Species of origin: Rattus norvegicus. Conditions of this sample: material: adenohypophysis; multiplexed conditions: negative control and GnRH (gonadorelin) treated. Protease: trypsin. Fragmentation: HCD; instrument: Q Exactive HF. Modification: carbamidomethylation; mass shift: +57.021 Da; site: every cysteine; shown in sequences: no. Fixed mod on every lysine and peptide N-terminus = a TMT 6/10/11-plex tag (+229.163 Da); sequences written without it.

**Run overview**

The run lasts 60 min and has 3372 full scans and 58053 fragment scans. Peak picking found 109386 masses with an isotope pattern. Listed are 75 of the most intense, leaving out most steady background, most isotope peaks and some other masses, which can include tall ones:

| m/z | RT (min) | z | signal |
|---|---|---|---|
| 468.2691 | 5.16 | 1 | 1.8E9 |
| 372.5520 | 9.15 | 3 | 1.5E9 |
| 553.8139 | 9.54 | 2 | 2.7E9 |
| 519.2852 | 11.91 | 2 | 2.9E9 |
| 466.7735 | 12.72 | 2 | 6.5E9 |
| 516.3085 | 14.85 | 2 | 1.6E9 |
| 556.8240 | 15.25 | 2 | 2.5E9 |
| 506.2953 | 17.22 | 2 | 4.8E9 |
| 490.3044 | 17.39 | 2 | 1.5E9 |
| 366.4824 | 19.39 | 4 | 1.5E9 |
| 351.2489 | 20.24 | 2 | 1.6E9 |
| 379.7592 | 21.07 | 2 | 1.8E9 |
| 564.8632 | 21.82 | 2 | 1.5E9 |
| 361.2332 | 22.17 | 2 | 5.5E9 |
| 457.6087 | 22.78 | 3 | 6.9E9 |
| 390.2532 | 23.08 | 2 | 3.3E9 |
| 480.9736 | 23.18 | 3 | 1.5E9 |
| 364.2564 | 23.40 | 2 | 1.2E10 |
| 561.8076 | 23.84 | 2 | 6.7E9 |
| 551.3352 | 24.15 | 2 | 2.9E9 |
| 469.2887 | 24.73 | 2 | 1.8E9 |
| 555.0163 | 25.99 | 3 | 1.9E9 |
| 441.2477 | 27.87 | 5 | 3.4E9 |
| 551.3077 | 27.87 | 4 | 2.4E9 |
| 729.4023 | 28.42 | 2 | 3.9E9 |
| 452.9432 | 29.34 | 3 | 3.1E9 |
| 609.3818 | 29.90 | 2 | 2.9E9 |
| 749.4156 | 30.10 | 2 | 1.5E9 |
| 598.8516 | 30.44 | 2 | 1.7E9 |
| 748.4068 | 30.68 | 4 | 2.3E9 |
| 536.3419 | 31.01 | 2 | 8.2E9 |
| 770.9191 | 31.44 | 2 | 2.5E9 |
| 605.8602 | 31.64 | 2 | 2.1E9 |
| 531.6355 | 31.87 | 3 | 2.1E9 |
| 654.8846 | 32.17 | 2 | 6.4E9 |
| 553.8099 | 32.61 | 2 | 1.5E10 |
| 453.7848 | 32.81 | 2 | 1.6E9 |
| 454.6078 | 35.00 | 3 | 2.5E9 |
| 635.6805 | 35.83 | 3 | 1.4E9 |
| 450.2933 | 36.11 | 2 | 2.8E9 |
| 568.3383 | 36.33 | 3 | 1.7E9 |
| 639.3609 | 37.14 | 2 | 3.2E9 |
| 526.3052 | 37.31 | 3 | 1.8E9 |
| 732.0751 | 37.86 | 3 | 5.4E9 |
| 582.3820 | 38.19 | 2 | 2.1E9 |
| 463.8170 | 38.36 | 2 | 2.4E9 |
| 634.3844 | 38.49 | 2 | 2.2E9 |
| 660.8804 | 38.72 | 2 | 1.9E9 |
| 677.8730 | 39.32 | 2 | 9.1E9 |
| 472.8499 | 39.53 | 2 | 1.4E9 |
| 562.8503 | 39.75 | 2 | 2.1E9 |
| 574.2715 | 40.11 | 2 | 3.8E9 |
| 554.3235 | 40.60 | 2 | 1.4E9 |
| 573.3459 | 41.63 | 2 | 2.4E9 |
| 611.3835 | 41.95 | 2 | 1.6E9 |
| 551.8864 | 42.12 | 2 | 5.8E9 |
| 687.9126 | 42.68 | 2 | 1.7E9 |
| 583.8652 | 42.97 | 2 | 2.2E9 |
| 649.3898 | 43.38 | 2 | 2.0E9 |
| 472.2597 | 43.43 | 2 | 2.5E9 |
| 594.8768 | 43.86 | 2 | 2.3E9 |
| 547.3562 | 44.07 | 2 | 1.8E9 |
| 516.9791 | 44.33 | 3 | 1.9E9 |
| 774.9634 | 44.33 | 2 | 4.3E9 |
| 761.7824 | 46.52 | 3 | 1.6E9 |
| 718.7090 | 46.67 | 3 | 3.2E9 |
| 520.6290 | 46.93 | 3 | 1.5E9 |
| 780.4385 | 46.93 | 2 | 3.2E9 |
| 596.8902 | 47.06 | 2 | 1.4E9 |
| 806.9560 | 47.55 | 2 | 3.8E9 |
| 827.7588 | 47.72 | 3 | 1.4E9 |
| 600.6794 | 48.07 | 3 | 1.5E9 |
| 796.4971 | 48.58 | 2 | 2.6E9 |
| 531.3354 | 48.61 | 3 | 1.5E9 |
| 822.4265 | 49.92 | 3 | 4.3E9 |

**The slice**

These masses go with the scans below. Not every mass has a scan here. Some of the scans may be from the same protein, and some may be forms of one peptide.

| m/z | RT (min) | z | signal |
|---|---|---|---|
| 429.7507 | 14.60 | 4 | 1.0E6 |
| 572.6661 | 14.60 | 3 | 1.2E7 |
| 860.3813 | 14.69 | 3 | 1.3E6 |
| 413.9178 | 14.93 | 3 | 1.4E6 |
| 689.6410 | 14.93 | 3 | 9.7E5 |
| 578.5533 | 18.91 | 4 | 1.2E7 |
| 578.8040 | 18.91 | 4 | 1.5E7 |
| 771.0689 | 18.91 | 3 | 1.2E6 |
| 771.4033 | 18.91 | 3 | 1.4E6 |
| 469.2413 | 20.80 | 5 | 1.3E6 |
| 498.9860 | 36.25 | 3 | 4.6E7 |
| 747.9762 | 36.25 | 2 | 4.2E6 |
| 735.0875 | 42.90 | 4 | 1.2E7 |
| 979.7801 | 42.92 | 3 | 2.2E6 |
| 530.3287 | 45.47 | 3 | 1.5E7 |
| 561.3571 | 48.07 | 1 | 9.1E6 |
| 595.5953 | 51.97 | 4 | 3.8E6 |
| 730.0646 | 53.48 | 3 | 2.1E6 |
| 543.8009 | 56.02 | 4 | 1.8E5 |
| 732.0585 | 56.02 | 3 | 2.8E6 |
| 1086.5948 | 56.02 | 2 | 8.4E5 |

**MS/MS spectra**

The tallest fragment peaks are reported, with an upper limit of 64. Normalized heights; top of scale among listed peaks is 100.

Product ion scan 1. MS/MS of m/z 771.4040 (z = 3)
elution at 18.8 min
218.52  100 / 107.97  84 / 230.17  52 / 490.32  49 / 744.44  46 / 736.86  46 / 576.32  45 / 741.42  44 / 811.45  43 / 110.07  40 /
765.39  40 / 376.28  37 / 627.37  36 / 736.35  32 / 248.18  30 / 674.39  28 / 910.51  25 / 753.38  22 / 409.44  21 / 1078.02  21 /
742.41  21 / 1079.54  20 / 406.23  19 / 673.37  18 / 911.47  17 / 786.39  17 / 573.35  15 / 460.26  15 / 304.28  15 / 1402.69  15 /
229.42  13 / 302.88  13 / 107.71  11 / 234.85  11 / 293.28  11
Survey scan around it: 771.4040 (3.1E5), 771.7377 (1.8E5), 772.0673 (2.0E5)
Match: TEITHVGTCQDVNHNK with an M+1 precursor 99%
Ion assignments:
218.52  100 ? / 107.97  84 ? / 230.17  52 intact tag / 490.32  49 y2 / 744.44  46 ? / 736.86  46 b11++ iso1 / 576.32  45 ? / 741.42  44 y4 / 811.45  43 b5 / 110.07  40 imm. H /
765.39  40 p-NH3+++ / 376.28  37 y1 / 627.37  36 y3 / 736.35  32 b11++ / 248.18  30 ? / 674.39  28 b4 / 910.51  25 b6 / 753.38  22 ? / 409.44  21 ? / 1078.02  21 ? /
742.41  21 ? / 1079.54  20 ? / 406.23  19 b5++ / 673.37  18 ? / 911.47  17 ? / 786.39  17 ? / 573.35  15 b3 / 460.26  15 b2 / 304.28  15 ? / 1402.69  15 ? /
229.42  13 ? / 302.88  13 ? / 107.71  11 ? / 234.85  11 ? / 293.28  11 ?

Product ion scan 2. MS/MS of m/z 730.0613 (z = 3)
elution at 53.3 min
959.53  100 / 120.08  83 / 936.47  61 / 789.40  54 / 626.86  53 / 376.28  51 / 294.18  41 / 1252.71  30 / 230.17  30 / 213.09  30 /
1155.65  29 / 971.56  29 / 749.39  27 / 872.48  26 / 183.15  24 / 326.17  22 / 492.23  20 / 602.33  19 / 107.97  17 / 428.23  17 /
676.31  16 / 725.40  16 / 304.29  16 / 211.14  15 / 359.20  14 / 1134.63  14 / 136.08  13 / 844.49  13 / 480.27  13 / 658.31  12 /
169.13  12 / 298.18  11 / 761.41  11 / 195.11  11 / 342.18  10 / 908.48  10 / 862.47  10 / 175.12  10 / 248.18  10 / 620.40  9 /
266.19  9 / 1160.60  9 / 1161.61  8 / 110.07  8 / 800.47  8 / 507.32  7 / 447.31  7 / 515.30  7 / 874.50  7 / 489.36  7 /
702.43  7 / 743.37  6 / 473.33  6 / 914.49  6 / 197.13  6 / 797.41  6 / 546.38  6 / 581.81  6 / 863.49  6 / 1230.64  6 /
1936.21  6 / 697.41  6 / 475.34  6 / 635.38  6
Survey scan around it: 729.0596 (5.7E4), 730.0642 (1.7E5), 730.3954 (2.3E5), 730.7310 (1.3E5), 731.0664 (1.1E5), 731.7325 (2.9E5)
Match: M[Oxidation]DPSLFPPVPLFSGVPSR 99%
Ion assignments:
959.53  100 y9 / 120.08  83 imm. F / 936.47  61 b6 / 789.40  54 b5 / 626.86  53 y12++ / 376.28  51 ? / 294.18  41 PPV internal / 1252.71  30 y12 / 230.17  30 intact tag / 213.09  30 DP internal /
1155.65  29 y11 / 971.56  29 ? / 749.39  27 y7 / 872.48  26 b6-CH4SO / 183.15  24 PL-CO internal / 326.17  22 ? / 492.23  20 b2 / 602.33  19 y6 / 107.97  17 ? / 428.23  17 b2-CH4SO /
676.31  16 b4 / 725.40  16 b5-CH4SO / 304.29  16 ? / 211.14  15 PL internal / 359.20  14 y3 / 1134.63  14 ? / 136.08  13 ? / 844.49  13 ? / 480.27  13 y9++ / 658.31  12 b4-H2O /
169.13  12 PV-CO internal / 298.18  11 PSL internal / 761.41  11 a5 / 195.11  11 PP internal / 342.18  10 y3-NH3 / 908.48  10 a6 / 862.47  10 y8 / 175.12  10 y1 / 248.18  10 ? / 620.40  9 ? /
266.19  9 ? / 1160.60  9 ? / 1161.61  8 ? / 110.07  8 ? / 800.47  8 ? / 507.32  7 ? / 447.31  7 ? / 515.30  7 y5 / 874.50  7 ? / 489.36  7 ? /
702.43  7 ? / 743.37  6 ? / 473.33  6 ? / 914.49  6 ? / 197.13  6 PV internal / 797.41  6 ? / 546.38  6 ? / 581.81  6 ? / 863.49  6 ? / 1230.64  6 ? /
1936.21  6 ? / 697.41  6 ? / 475.34  6 ? / 635.38  6 ?

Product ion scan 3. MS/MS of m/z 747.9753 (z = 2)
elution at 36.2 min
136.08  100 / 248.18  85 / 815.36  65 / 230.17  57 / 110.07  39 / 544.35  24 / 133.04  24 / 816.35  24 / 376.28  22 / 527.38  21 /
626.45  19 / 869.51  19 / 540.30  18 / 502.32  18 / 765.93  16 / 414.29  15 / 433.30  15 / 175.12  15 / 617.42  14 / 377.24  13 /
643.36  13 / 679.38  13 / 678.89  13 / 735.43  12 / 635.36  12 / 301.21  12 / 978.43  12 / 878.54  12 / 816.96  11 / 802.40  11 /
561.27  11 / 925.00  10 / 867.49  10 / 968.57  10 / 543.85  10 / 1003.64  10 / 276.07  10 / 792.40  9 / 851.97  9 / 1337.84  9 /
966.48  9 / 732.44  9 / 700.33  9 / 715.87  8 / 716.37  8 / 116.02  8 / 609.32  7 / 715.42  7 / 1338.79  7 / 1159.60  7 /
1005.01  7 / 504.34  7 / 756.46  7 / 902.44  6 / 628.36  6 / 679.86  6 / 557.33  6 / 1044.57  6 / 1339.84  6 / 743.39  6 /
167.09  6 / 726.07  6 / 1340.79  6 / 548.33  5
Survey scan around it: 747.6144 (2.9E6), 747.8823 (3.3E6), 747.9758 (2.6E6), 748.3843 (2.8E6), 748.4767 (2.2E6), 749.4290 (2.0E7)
Match: ALLVHDLQK 99%
Ion assignments:
136.08  100 ? / 248.18  85 ? / 815.36  65 ? / 230.17  57 intact tag / 110.07  39 imm. H / 544.35  24 ? / 133.04  24 ? / 816.35  24 ? / 376.28  22 y1 / 527.38  21 b3 /
626.45  19 b4 / 869.51  19 y5 / 540.30  18 ? / 502.32  18 ? / 765.93  16 ? / 414.29  15 b2 / 433.30  15 ? / 175.12  15 ? / 617.42  14 y3 / 377.24  13 ? /
643.36  13 ? / 679.38  13 ? / 678.89  13 ? / 735.43  12 ? / 635.36  12 ? / 301.21  12 b1 / 978.43  12 ? / 878.54  12 b6 / 816.96  11 ? / 802.40  11 ? /
561.27  11 ? / 925.00  10 ? / 867.49  10 ? / 968.57  10 y6 / 543.85  10 ? / 1003.64  10 ? / 276.07  10 ? / 792.40  9 ? / 851.97  9 ? / 1337.84  9 ? /
966.48  9 ? / 732.44  9 y4 / 700.33  9 ? / 715.87  8 ? / 716.37  8 ? / 116.02  8 ? / 609.32  7 ? / 715.42  7 y4-NH3 / 1338.79  7 ? / 1159.60  7 ? /
1005.01  7 ? / 504.34  7 y2 / 756.46  7 ? / 902.44  6 ? / 628.36  6 ? / 679.86  6 ? / 557.33  6 ? / 1044.57  6 ? / 1339.84  6 ? / 743.39  6 ? /
167.09  6 ? / 726.07  6 ? / 1340.79  6 ? / 548.33  5 ?

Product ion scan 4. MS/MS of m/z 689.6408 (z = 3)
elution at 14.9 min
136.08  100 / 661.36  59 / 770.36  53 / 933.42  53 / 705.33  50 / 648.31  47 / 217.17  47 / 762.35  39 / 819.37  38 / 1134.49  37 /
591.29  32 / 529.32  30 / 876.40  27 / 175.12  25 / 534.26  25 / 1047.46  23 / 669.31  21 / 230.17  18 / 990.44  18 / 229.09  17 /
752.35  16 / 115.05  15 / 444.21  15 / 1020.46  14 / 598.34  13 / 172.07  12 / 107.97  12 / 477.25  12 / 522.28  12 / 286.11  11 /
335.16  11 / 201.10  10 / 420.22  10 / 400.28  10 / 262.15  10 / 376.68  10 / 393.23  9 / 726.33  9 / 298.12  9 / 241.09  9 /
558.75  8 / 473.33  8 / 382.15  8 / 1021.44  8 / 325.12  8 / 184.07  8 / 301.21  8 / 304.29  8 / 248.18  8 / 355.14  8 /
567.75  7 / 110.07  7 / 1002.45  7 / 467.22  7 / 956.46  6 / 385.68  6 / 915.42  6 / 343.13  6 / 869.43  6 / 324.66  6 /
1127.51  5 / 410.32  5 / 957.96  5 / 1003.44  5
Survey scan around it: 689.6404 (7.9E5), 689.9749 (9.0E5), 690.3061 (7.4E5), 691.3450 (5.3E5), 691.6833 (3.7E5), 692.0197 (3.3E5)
Match: YEM[Oxidation]TYSGGGGGGGGGGGGTSR 99%
Ion assignments:
136.08  100 imm. Y / 661.36  59 ? / 770.36  53 b4 / 933.42  53 b5 / 705.33  50 y9 / 648.31  47 y8 / 217.17  47 ? / 762.35  39 y10 / 819.37  38 y11 / 1134.49  37 b8 /
591.29  32 y7 / 529.32  30 ? / 876.40  27 y12 / 175.12  25 y1 / 534.26  25 y6 / 1047.46  23 y15 / 669.31  21 b3 / 230.17  18 intact tag / 990.44  18 y14 / 229.09  17 GGGG internal /
752.35  16 b4-H2O / 115.05  15 GG internal / 444.21  15 ? / 1020.46  14 b6 / 598.34  13 ? / 172.07  12 GGG internal / 107.97  12 ? / 477.25  12 y5 / 522.28  12 b2 / 286.11  11 ? /
335.16  11 ? / 201.10  10 ? / 420.22  10 y4 / 400.28  10 ? / 262.15  10 y2 / 376.68  10 ? / 393.23  9 b1 / 726.33  9 ? / 298.12  9 ? / 241.09  9 ? /
558.75  8 y16-H2O++ / 473.33  8 ? / 382.15  8 ? / 1021.44  8 ? / 325.12  8 ? / 184.07  8 ? / 301.21  8 ? / 304.29  8 ? / 248.18  8 ? / 355.14  8 ? /
567.75  7 y16++ / 110.07  7 ? / 1002.45  7 b6-H2O / 467.22  7 y13++ / 956.46  6 b6-CH4SO / 385.68  6 ? / 915.42  6 b5-H2O / 343.13  6 ? / 869.43  6 b5-CH4SO / 324.66  6 y8++ /
1127.51  5 ? / 410.32  5 ? / 957.96  5 ? / 1003.44  5 ?

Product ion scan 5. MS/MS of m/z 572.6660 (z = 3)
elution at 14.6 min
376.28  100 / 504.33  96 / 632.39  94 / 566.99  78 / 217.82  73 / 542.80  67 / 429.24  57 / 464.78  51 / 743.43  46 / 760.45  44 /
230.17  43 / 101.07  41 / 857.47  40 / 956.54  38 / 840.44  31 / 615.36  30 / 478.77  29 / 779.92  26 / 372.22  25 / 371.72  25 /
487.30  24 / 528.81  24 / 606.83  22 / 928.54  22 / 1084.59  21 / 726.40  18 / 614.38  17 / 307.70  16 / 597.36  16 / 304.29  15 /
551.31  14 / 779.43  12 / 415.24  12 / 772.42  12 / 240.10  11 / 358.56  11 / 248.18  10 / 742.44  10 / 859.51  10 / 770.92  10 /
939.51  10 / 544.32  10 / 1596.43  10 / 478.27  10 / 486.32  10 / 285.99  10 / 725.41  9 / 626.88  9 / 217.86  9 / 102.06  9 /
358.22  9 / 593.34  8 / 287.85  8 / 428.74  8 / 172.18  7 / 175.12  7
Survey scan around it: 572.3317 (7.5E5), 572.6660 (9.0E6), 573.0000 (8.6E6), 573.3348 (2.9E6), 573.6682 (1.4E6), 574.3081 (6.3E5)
Match: RVEENVQQQK 99%
Ion assignments:
376.28  100 y1 / 504.33  96 y2 / 632.39  94 y3 / 566.99  78 p-NH3+++ / 217.82  73 ? / 542.80  67 b7++ / 429.24  57 b5++ / 464.78  51 ? / 743.43  46 b4 / 760.45  44 y4 /
230.17  43 intact tag / 101.07  41 imm. Q / 857.47  40 b5 / 956.54  38 b6 / 840.44  31 b5-NH3 / 615.36  30 y3-NH3 / 478.77  29 b6++ / 779.92  26 ? / 372.22  25 b4++ / 371.72  25 ? /
487.30  24 y2-NH3 / 528.81  24 ? / 606.83  22 b8++ / 928.54  22 a6 / 1084.59  21 b7 / 726.40  18 b4-NH3 / 614.38  17 b3 / 307.70  16 b3++ / 597.36  16 b3-NH3 / 304.29  15 ? /
551.31  14 ? / 779.43  12 ? / 415.24  12 ? / 772.42  12 ? / 240.10  11 ? / 358.56  11 ? / 248.18  10 ? / 742.44  10 y4-H2O / 859.51  10 y5 / 770.92  10 ? /
939.51  10 b6-NH3 / 544.32  10 ? / 1596.43  10 ? / 478.27  10 ? / 486.32  10 ? / 285.99  10 ? / 725.41  9 b4-H2O / 626.88  9 ? / 217.86  9 ? / 102.06  9 imm. E /
358.22  9 ? / 593.34  8 ? / 287.85  8 ? / 428.74  8 ? / 172.18  7 ? / 175.12  7 ?

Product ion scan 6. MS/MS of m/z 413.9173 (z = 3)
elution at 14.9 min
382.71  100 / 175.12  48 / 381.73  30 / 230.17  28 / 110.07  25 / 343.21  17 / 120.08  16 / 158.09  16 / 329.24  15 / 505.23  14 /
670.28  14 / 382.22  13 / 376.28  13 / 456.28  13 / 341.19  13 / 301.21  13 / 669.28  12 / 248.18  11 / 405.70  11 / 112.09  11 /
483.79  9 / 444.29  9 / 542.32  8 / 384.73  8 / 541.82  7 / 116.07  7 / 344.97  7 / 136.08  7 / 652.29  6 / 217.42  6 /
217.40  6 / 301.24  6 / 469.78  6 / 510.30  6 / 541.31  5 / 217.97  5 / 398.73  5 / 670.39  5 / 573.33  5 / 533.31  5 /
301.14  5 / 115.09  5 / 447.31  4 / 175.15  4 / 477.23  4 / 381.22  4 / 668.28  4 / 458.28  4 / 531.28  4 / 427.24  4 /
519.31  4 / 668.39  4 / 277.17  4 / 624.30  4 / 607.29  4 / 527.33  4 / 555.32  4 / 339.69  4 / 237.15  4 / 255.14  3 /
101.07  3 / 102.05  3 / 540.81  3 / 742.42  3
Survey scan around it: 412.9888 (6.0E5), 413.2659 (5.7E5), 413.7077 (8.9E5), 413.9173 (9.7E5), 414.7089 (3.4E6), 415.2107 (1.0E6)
Match: SRPPQ[Deamidated]GLVR 99%
Ion assignments:
382.71  100 ? / 175.12  48 y1 / 381.73  30 ? / 230.17  28 intact tag / 110.07  25 ? / 343.21  17 ? / 120.08  16 ? / 158.09  16 y1-NH3 / 329.24  15 ? / 505.23  14 ? /
670.28  14 ? / 382.22  13 ? / 376.28  13 ? / 456.28  13 b2-NH3 / 341.19  13 ? / 301.21  13 ? / 669.28  12 ? / 248.18  11 ? / 405.70  11 ? / 112.09  11 imm. R-NH3 /
483.79  9 b7++ / 444.29  9 y4 / 542.32  8 ? / 384.73  8 ? / 541.82  7 ? / 116.07  7 ? / 344.97  7 ? / 136.08  7 ? / 652.29  6 ? / 217.42  6 ? /
217.40  6 ? / 301.24  6 ? / 469.78  6 ? / 510.30  6 ? / 541.31  5 ? / 217.97  5 ? / 398.73  5 b5++ / 670.39  5 y6 / 573.33  5 y5 / 533.31  5 b8++ /
301.14  5 ? / 115.09  5 ? / 447.31  4 ? / 175.15  4 ? / 477.23  4 ? / 381.22  4 ? / 668.28  4 ? / 458.28  4 ? / 531.28  4 ? / 427.24  4 b6++ /
519.31  4 ? / 668.39  4 ? / 277.17  4 b3-NH3++ / 624.30  4 ? / 607.29  4 ? / 527.33  4 ? / 555.32  4 ? / 339.69  4 ? / 237.15  4 b2++ / 255.14  3 ? /
101.07  3 ? / 102.05  3 ? / 540.81  3 ? / 742.42  3 ?

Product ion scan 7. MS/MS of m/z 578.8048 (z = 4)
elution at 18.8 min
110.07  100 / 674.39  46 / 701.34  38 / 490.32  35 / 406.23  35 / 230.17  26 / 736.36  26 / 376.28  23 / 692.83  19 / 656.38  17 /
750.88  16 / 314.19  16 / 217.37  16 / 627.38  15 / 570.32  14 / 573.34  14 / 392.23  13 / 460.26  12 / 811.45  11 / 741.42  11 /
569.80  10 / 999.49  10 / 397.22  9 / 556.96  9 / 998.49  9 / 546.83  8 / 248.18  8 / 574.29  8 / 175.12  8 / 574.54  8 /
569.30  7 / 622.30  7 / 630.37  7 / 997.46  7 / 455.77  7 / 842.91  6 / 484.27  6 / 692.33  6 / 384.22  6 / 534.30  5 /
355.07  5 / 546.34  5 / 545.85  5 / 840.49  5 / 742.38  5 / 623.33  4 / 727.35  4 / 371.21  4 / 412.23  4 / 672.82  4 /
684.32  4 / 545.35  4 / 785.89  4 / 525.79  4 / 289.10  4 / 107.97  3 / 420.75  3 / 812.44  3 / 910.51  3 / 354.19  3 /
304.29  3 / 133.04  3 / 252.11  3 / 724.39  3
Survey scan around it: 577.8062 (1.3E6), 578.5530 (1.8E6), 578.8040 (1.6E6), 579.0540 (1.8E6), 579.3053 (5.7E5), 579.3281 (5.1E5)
Match: TEITHVGTCQDVNHNK with an M+1 precursor 99%
Ion assignments:
110.07  100 imm. H / 674.39  46 b4 / 701.34  38 y10++ / 490.32  35 y2 / 406.23  35 b5++ / 230.17  26 intact tag / 736.36  26 b11++ / 376.28  23 y1 / 692.83  19 y10-NH3++ / 656.38  17 b4-H2O /
750.88  16 y11++ / 314.19  16 y3++ / 217.37  16 ? / 627.38  15 y3 / 570.32  14 ? / 573.34  14 b3 / 392.23  13 ? / 460.26  12 b2 / 811.45  11 b5 / 741.42  11 y4 /
569.80  10 ? / 999.49  10 ? / 397.22  9 b5-H2O++ / 556.96  9 ? / 998.49  9 ? / 546.83  8 ? / 248.18  8 ? / 574.29  8 p-NH3++++ / 175.12  8 ? / 574.54  8 p-NH3++++ iso1 /
569.30  7 ? / 622.30  7 y8++ / 630.37  7 ? / 997.46  7 ? / 455.77  7 b6++ / 842.91  6 b13++ / 484.27  6 b7++ / 692.33  6 y10-H2O++ / 384.22  6 ? / 534.30  5 ? /
355.07  5 ? / 546.34  5 ? / 545.85  5 ? / 840.49  5 y5 / 742.38  5 ? / 623.33  4 ? / 727.35  4 b11-H2O++ / 371.21  4 y4++ / 412.23  4 y5-NH3++ / 672.82  4 ? /
684.32  4 ? / 545.35  4 a3 / 785.89  4 b12++ / 525.79  4 b8-H2O++ / 289.10  4 CQ internal / 107.97  3 ? / 420.75  3 y5++ / 812.44  3 ? / 910.51  3 b6 / 354.19  3 ? /
304.29  3 ? / 133.04  3 imm. C(cam) / 252.11  3 NH internal / 724.39  3 y4-NH3

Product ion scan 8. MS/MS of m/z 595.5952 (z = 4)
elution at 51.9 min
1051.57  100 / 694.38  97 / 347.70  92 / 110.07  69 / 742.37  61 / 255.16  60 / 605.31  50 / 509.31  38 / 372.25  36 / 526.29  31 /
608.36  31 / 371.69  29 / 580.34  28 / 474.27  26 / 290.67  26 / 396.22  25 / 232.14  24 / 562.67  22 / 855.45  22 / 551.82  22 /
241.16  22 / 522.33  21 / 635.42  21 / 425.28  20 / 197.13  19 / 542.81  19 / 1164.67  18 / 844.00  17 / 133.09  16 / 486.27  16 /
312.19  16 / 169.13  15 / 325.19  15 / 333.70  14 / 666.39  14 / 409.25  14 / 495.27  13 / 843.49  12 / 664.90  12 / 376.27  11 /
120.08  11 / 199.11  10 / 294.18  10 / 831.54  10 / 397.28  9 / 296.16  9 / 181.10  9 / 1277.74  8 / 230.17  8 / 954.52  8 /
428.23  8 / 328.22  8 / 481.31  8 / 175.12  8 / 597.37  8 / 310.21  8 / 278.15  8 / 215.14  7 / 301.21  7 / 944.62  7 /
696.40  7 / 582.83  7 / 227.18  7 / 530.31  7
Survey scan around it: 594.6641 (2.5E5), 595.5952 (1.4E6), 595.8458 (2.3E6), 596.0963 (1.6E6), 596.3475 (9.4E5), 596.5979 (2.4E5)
Match: AAHANPPTLLLPVIHMLEGR 99%
Ion assignments:
1051.57  100 y9 / 694.38  97 b5 / 347.70  92 b5++ / 110.07  69 imm. H / 742.37  61 y6 / 255.16  60 b3++ / 605.31  50 y5 / 509.31  38 b3 / 372.25  36 b2 / 526.29  31 y9++ /
608.36  31 b10++ / 371.69  29 y6++ / 580.34  28 b4 / 474.27  26 y4 / 290.67  26 b4++ / 396.22  25 b6++ / 232.14  24 y2 / 562.67  22 y15+++ / 855.45  22 y7 / 551.82  22 b9++ /
241.16  22 ? / 522.33  21 PPTLL internal / 635.42  21 PPTLLL internal / 425.28  20 PTLL internal / 197.13  19 PV internal / 542.81  19 b9-H2O++ / 1164.67  18 y10 / 844.00  17 y15++ iso1 / 133.09  16 ? / 486.27  16 b8-H2O++ /
312.19  16 PTL internal / 169.13  15 PV-CO internal / 325.19  15 ? / 333.70  14 ? / 666.39  14 a5 / 409.25  14 PPTL internal / 495.27  13 b8++ / 843.49  12 y15++ / 664.90  12 b11++ / 376.27  11 ? /
120.08  11 ? / 199.11  10 PT internal / 294.18  10 PTL-H2O internal / 831.54  10 ? / 397.28  9 ? / 296.16  9 PPT internal / 181.10  9 y3++ / 1277.74  8 y11 / 230.17  8 intact tag / 954.52  8 y8 /
428.23  8 y7++ / 328.22  8 TLL internal / 481.31  8 a3 / 175.12  8 y1 / 597.37  8 ? / 310.21  8 LPV internal / 278.15  8 PPT-H2O internal / 215.14  7 TL internal / 301.21  7 b1 / 944.62  7 ? /
696.40  7 ? / 582.83  7 y10++ / 227.18  7 LL internal / 530.31  7 y14+++

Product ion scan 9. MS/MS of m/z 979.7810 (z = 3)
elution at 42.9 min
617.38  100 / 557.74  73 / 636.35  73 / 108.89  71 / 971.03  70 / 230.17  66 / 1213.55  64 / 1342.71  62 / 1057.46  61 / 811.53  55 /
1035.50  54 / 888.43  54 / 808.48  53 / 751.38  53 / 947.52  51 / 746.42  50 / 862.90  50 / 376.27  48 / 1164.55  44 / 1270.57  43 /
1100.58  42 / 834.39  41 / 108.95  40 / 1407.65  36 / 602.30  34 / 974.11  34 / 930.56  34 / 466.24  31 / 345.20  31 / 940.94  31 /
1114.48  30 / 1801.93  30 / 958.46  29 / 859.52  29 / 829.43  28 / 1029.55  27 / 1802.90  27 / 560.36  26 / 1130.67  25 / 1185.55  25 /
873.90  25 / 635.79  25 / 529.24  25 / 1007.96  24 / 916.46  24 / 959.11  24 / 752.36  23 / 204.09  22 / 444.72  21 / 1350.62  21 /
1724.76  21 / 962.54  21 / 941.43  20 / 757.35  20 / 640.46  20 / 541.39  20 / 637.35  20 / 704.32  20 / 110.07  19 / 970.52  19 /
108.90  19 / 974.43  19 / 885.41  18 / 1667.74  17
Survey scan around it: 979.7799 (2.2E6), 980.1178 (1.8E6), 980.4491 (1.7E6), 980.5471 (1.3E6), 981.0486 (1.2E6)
Match: HTCEQGDGVGPYGWEFHDGLSFGR 99%
Ion assignments:
617.38  100 ? / 557.74  73 b8++ / 636.35  73 y6 / 108.89  71 ? / 971.03  70 ? / 230.17  66 intact tag / 1213.55  64 b9 / 1342.71  62 ? / 1057.46  61 b7 / 811.53  55 ? /
1035.50  54 y9 / 888.43  54 y8 / 808.48  53 ? / 751.38  53 y7 / 947.52  51 ? / 746.42  50 ? / 862.90  50 y15++ / 376.27  48 ? / 1164.55  44 y10 / 1270.57  43 b10 /
1100.58  42 ? / 834.39  41 y14++ / 108.95  40 ? / 1407.65  36 y12 / 602.30  34 ? / 974.11  34 p-NH3+++ / 930.56  34 ? / 466.24  31 y4 / 345.20  31 ? / 940.94  31 y17++ /
1114.48  30 b8 / 1801.93  30 ? / 958.46  29 ? / 859.52  29 ? / 829.43  28 ? / 1029.55  27 ? / 1802.90  27 ? / 560.36  26 ? / 1130.67  25 ? / 1185.55  25 a9 /
873.90  25 ? / 635.79  25 b10++ / 529.24  25 b7++ / 1007.96  24 ? / 916.46  24 ? / 959.11  24 ? / 752.36  23 ? / 204.09  22 ? / 444.72  21 y8++ / 1350.62  21 y11 /
1724.76  21 y15 / 962.54  21 ? / 941.43  20 ? / 757.35  20 b4 / 640.46  20 ? / 541.39  20 ? / 637.35  20 ? / 704.32  20 y12++ / 110.07  19 imm. H / 970.52  19 ? /
108.90  19 ? / 974.43  19 ? / 885.41  18 b5 / 1667.74  17 y14
Probably co-isolated: DAGEGGLSLAIEGPSK [z=2] - 376.27 y1; 560.36 y3; 602.30 b4; 617.38 y4; 746.42 y5; 829.43 b7; 916.46 b8; 1100.58 b10; 1342.71 b12

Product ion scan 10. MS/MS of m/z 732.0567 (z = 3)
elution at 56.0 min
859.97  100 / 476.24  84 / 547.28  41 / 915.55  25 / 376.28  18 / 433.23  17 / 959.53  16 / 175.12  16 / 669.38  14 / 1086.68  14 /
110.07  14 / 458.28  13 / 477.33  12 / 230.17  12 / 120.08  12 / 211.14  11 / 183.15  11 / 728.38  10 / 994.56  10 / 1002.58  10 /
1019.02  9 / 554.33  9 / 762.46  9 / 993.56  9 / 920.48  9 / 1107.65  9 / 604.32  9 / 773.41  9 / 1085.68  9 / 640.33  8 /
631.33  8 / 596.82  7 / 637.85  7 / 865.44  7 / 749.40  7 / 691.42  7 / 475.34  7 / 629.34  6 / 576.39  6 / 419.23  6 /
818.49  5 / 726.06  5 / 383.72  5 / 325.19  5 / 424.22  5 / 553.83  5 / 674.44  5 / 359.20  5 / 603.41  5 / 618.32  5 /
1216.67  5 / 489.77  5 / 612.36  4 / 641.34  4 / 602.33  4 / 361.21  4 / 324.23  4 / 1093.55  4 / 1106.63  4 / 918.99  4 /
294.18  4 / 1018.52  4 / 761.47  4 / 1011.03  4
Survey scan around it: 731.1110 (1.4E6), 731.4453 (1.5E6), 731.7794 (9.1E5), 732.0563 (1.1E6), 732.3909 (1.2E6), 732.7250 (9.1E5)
Match: unidentified

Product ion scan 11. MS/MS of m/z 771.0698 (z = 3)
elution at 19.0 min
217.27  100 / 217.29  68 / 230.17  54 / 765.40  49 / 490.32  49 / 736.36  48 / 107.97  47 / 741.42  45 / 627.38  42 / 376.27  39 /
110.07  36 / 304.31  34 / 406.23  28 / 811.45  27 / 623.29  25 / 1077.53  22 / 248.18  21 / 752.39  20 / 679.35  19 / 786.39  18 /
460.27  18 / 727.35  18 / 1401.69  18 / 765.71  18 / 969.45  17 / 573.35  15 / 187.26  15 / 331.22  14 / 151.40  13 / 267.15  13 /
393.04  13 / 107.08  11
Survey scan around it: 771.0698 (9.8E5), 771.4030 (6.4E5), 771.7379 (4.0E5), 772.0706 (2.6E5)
Match: TEITHVGTCQDVNHNK 99%
Ion assignments:
217.27  100 ? / 217.29  68 ? / 230.17  54 intact tag / 765.40  49 p-NH3+++ / 490.32  49 y2 / 736.36  48 b11++ / 107.97  47 ? / 741.42  45 y4 / 627.38  42 y3 / 376.27  39 y1 /
110.07  36 imm. H / 304.31  34 ? / 406.23  28 b5++ / 811.45  27 b5 / 623.29  25 ? / 1077.53  22 ? / 248.18  21 ? / 752.39  20 ? / 679.35  19 ? / 786.39  18 ? /
460.27  18 b2 / 727.35  18 b11-H2O++ / 1401.69  18 y10 / 765.71  18 ? / 969.45  17 ? / 573.35  15 b3 / 187.26  15 ? / 331.22  14 b1 / 151.40  13 ? / 267.15  13 ? /
393.04  13 ? / 107.08  11 ?

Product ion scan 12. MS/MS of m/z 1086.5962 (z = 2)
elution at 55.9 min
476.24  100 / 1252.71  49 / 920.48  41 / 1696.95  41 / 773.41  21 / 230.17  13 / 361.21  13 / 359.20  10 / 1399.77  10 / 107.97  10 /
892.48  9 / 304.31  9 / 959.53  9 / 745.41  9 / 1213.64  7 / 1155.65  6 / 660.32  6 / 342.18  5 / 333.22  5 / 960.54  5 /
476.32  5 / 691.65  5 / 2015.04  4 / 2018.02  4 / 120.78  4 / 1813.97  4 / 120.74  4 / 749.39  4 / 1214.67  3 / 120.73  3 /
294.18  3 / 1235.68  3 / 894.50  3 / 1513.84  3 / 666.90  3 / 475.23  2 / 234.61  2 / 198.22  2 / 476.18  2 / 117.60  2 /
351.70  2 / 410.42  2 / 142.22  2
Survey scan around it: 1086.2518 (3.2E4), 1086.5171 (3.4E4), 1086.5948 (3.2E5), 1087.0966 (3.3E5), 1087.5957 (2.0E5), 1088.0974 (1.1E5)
Against scan 2, this peptide measures about 15.98 Da lighter. The peaks in common include scan 2's y3, y7, y9, y11 and y12. Moved by the same mass: that scan's b2 to 476.24, b4 to 660.32, b5 to 773.41, b6 to 920.48.
Match: MDPSLFPPVPLFSGVPSR 99%
Ion assignments:
476.24  100 b2 / 1252.71  49 y12 / 920.48  41 b6 / 1696.95  41 y16 / 773.41  21 b5 / 230.17  13 intact tag / 361.21  13 b1 / 359.20  10 y3 / 1399.77  10 y13 / 107.97  10 ? /
892.48  9 a6 / 304.31  9 ? / 959.53  9 y9 / 745.41  9 a5 / 1213.64  7 b9 / 1155.65  6 y11 / 660.32  6 b4 / 342.18  5 y3-NH3 / 333.22  5 a1 / 960.54  5 ? /
476.32  5 ? / 691.65  5 ? / 2015.04  4 ? / 2018.02  4 ? / 120.78  4 ? / 1813.97  4 b15 / 120.74  4 ? / 749.39  4 y7 / 1214.67  3 ? / 120.73  3 ? /
294.18  3 PPV internal / 1235.68  3 y12-NH3 / 894.50  3 ? / 1513.84  3 ? / 666.90  3 ? / 475.23  2 ? / 234.61  2 ? / 198.22  2 ? / 476.18  2 ? / 117.60  2 ? /
351.70  2 ? / 410.42  2 ? / 142.22  2 ?

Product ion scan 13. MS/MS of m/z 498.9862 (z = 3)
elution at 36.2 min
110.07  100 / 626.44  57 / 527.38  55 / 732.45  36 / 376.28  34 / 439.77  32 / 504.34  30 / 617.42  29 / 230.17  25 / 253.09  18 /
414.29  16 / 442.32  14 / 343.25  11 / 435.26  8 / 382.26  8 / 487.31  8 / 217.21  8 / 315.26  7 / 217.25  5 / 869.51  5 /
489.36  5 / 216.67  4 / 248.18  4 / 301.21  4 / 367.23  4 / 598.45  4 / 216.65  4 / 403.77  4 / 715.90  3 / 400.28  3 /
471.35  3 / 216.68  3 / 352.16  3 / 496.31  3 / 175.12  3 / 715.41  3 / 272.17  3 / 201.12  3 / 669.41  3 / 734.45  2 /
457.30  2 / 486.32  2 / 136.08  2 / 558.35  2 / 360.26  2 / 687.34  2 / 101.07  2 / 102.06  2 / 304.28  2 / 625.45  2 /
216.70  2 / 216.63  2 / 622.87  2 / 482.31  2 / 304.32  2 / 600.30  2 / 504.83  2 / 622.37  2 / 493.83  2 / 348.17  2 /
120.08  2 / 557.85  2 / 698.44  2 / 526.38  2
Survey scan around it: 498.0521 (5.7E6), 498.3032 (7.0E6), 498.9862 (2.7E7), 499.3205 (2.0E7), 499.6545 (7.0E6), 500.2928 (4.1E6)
Same neutral mass as scan 3, in a different charge state and at about the same time. Recurring here: that scan's b2, b3, b4, y1, y2, y3, y4 and y5.
Match: ALLVHDLQK 99%
Ion assignments:
110.07  100 imm. H / 626.44  57 b4 / 527.38  55 b3 / 732.45  36 y4 / 376.28  34 y1 / 439.77  32 b6++ / 504.34  30 y2 / 617.42  29 y3 / 230.17  25 intact tag / 253.09  18 HD internal /
414.29  16 b2 / 442.32  14 ? / 343.25  11 ? / 435.26  8 y5++ / 382.26  8 b5++ / 487.31  8 y2-NH3 / 217.21  8 ? / 315.26  7 ? / 217.25  5 ? / 869.51  5 y5 /
489.36  5 ? / 216.67  4 ? / 248.18  4 ? / 301.21  4 b1 / 367.23  4 ? / 598.45  4 a4 / 216.65  4 ? / 403.77  4 ? / 715.90  3 ? / 400.28  3 ? /
471.35  3 ? / 216.68  3 ? / 352.16  3 VHD internal / 496.31  3 b7++ / 175.12  3 ? / 715.41  3 y4-NH3 / 272.17  3 ? / 201.12  3 ? / 669.41  3 ? / 734.45  2 ? /
457.30  2 ? / 486.32  2 y2-H2O / 136.08  2 ? / 558.35  2 ? / 360.26  2 ? / 687.34  2 ? / 101.07  2 imm. Q / 102.06  2 ? / 304.28  2 ? / 625.45  2 ? /
216.70  2 ? / 216.63  2 ? / 622.87  2 ? / 482.31  2 ? / 304.32  2 ? / 600.30  2 ? / 504.83  2 ? / 622.37  2 ? / 493.83  2 ? / 348.17  2 ? /
120.08  2 ? / 557.85  2 ? / 698.44  2 ? / 526.38  2 ?

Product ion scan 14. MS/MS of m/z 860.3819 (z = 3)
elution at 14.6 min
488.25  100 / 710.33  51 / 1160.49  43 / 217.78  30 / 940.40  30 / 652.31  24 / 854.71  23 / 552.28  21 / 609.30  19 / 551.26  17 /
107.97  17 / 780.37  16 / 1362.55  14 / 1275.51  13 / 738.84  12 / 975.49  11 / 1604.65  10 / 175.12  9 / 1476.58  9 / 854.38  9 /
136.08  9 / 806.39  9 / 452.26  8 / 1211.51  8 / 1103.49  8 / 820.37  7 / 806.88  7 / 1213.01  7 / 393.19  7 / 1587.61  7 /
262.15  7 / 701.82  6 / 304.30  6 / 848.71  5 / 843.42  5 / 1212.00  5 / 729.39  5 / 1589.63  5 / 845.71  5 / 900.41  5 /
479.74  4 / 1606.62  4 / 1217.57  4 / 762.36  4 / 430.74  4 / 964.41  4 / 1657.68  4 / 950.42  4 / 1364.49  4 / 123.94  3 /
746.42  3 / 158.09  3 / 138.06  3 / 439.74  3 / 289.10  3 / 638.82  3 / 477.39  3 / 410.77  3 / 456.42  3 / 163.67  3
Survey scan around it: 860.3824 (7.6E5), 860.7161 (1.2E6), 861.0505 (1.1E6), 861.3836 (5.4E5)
Match: RCTVNDQNSDGYCQTGTMSR 99%
Ion assignments:
488.25  100 b6++ / 710.33  51 b10++ / 1160.49  43 y10 / 217.78  30 ? / 940.40  30 y8 / 652.31  24 y6 / 854.71  23 p-NH3+++ / 552.28  21 b7++ / 609.30  19 b8++ / 551.26  17 y5 /
107.97  17 ? / 780.37  16 y7 / 1362.55  14 y12 / 1275.51  13 y11 / 738.84  12 b11++ / 975.49  11 b6 / 1604.65  10 y14 / 175.12  9 y1 / 1476.58  9 y13 / 854.38  9 p-H2O+++ /
136.08  9 imm. Y / 806.39  9 ? / 452.26  8 ? / 1211.51  8 ? / 1103.49  8 ? / 820.37  7 b12++ / 806.88  7 ? / 1213.01  7 ? / 393.19  7 y3 / 1587.61  7 y14-NH3 /
262.15  7 y2 / 701.82  6 b10-NH3++ / 304.30  6 ? / 848.71  5 ? / 843.42  5 b5-NH3 / 1212.00  5 ? / 729.39  5 b4-NH3 / 1589.63  5 ? / 845.71  5 ? / 900.41  5 ? /
479.74  4 b6-NH3++ / 1606.62  4 ? / 1217.57  4 ? / 762.36  4 y7-H2O / 430.74  4 b5++ / 964.41  4 b14++ / 1657.68  4 ? / 950.42  4 ? / 1364.49  4 ? / 123.94  3 ? /
746.42  3 b4 / 158.09  3 y1-NH3 / 138.06  3 ? / 439.74  3 ? / 289.10  3 CQ internal / 638.82  3 ? / 477.39  3 ? / 410.77  3 ? / 456.42  3 ? / 163.67  3 ?

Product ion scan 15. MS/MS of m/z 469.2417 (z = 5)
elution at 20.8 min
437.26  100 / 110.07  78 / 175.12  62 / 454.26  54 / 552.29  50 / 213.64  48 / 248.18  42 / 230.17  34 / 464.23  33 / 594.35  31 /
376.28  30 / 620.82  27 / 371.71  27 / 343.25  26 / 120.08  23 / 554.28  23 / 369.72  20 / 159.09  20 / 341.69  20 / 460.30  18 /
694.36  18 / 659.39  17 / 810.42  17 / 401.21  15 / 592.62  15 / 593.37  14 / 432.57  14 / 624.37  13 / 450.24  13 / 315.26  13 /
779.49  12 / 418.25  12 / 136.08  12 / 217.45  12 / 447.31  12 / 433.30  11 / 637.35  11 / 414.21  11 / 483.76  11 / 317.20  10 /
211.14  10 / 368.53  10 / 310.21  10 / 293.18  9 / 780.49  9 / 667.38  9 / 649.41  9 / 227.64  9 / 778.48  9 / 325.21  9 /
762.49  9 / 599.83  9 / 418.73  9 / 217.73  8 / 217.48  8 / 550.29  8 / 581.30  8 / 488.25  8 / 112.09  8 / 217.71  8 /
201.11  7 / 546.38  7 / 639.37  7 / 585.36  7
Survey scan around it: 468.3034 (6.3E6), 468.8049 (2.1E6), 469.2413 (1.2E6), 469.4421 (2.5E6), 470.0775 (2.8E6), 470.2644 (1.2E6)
Match: SHLN[Deamidated]SWFHHRPPGASPER 95%
Ion assignments:
437.26  100 ? / 110.07  78 imm. H / 175.12  62 y1 / 454.26  54 b2 / 552.29  50 y10++ / 213.64  48 ? / 248.18  42 ? / 230.17  34 intact tag / 464.23  33 ? / 594.35  31 ? /
376.28  30 ? / 620.82  27 y11++ / 371.71  27 ? / 343.25  26 ? / 120.08  23 imm. F / 554.28  23 y14+++ / 369.72  20 ? / 159.09  20 imm. W / 341.69  20 b4++ / 460.30  18 ? /
694.36  18 y12++ / 659.39  17 ? / 810.42  17 y8 / 401.21  15 y3 / 592.62  15 y15+++ / 593.37  14 ? / 432.57  14 ? / 624.37  13 ? / 450.24  13 ? / 315.26  13 ? /
779.49  12 ? / 418.25  12 ? / 136.08  12 ? / 217.45  12 ? / 447.31  12 ? / 433.30  11 ? / 637.35  11 ? / 414.21  11 y11+++ / 483.76  11 y9++ / 317.20  10 b1 /
211.14  10 ? / 368.53  10 y10+++ / 310.21  10 ? / 293.18  9 ? / 780.49  9 ? / 667.38  9 ? / 649.41  9 ? / 227.64  9 b2++ / 778.48  9 ? / 325.21  9 ? /
762.49  9 ? / 599.83  9 ? / 418.73  9 ? / 217.73  8 ? / 217.48  8 ? / 550.29  8 ? / 581.30  8 ? / 488.25  8 y4 / 112.09  8 imm. R-NH3 / 217.71  8 ? /
201.11  7 y3++ / 546.38  7 ? / 639.37  7 ? / 585.36  7 ?

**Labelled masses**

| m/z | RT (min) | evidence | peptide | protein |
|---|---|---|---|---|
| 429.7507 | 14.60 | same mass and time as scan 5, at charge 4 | RVEENVQQQK | Dsp |
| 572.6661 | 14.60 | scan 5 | RVEENVQQQK | Dsp |
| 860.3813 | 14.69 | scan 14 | RCTVNDQNSDGYCQTGTMSR | Dsp |
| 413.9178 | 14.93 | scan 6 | SRPPQ[Deamidated]GLVR | Mogs |
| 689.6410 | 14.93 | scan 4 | YEM[Oxidation]TYSGGGGGGGGGGGGTSR | Dsp |
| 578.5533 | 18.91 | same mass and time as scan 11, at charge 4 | TEITHVGTCQDVNHNK | Dsp |
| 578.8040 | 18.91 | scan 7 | TEITHVGTCQDVNHNK with an M+1 precursor | Dsp |
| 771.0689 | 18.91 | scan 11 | TEITHVGTCQDVNHNK | Dsp |
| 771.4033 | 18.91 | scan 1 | TEITHVGTCQDVNHNK with an M+1 precursor | Dsp |
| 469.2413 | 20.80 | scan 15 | SHLN[Deamidated]SWFHHRPPGASPER | Mogs |
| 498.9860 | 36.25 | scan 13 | ALLVHDLQK | Gbf1 |
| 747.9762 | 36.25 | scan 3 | ALLVHDLQK | Gbf1 |
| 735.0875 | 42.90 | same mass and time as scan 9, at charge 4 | HTCEQGDGVGPYGWEFHDGLSFGR | Mogs |
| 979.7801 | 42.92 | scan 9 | HTCEQGDGVGPYGWEFHDGLSFGR | Mogs |
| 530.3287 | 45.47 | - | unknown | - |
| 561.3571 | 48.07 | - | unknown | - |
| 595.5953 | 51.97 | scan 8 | AAHANPPTLLLPVIHMLEGR | Mogs |
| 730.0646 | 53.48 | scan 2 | M[Oxidation]DPSLFPPVPLFSGVPSR | Mogs |
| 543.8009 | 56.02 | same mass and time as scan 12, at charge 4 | MDPSLFPPVPLFSGVPSR | Mogs |
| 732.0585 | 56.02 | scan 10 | unknown | - |
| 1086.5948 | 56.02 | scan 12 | MDPSLFPPVPLFSGVPSR | Mogs |

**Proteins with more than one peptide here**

- Scans 1, 4, 5, 7, 11 and 14: 4 peptides of Desmoplakin (Dsp, F1LMV6). These scans cover residues 28-48, 54-73, 645-660 and 1432-1441 of its 2877 residues.
- Scans 2, 6, 8, 9, 12 and 15: 5 peptides of Mannosyl-oligosaccharide glucosidase (Mogs, O88941). These scans cover residues 134-157, 278-295, 421-438, 504-523 and 663-671 of its 834 residues.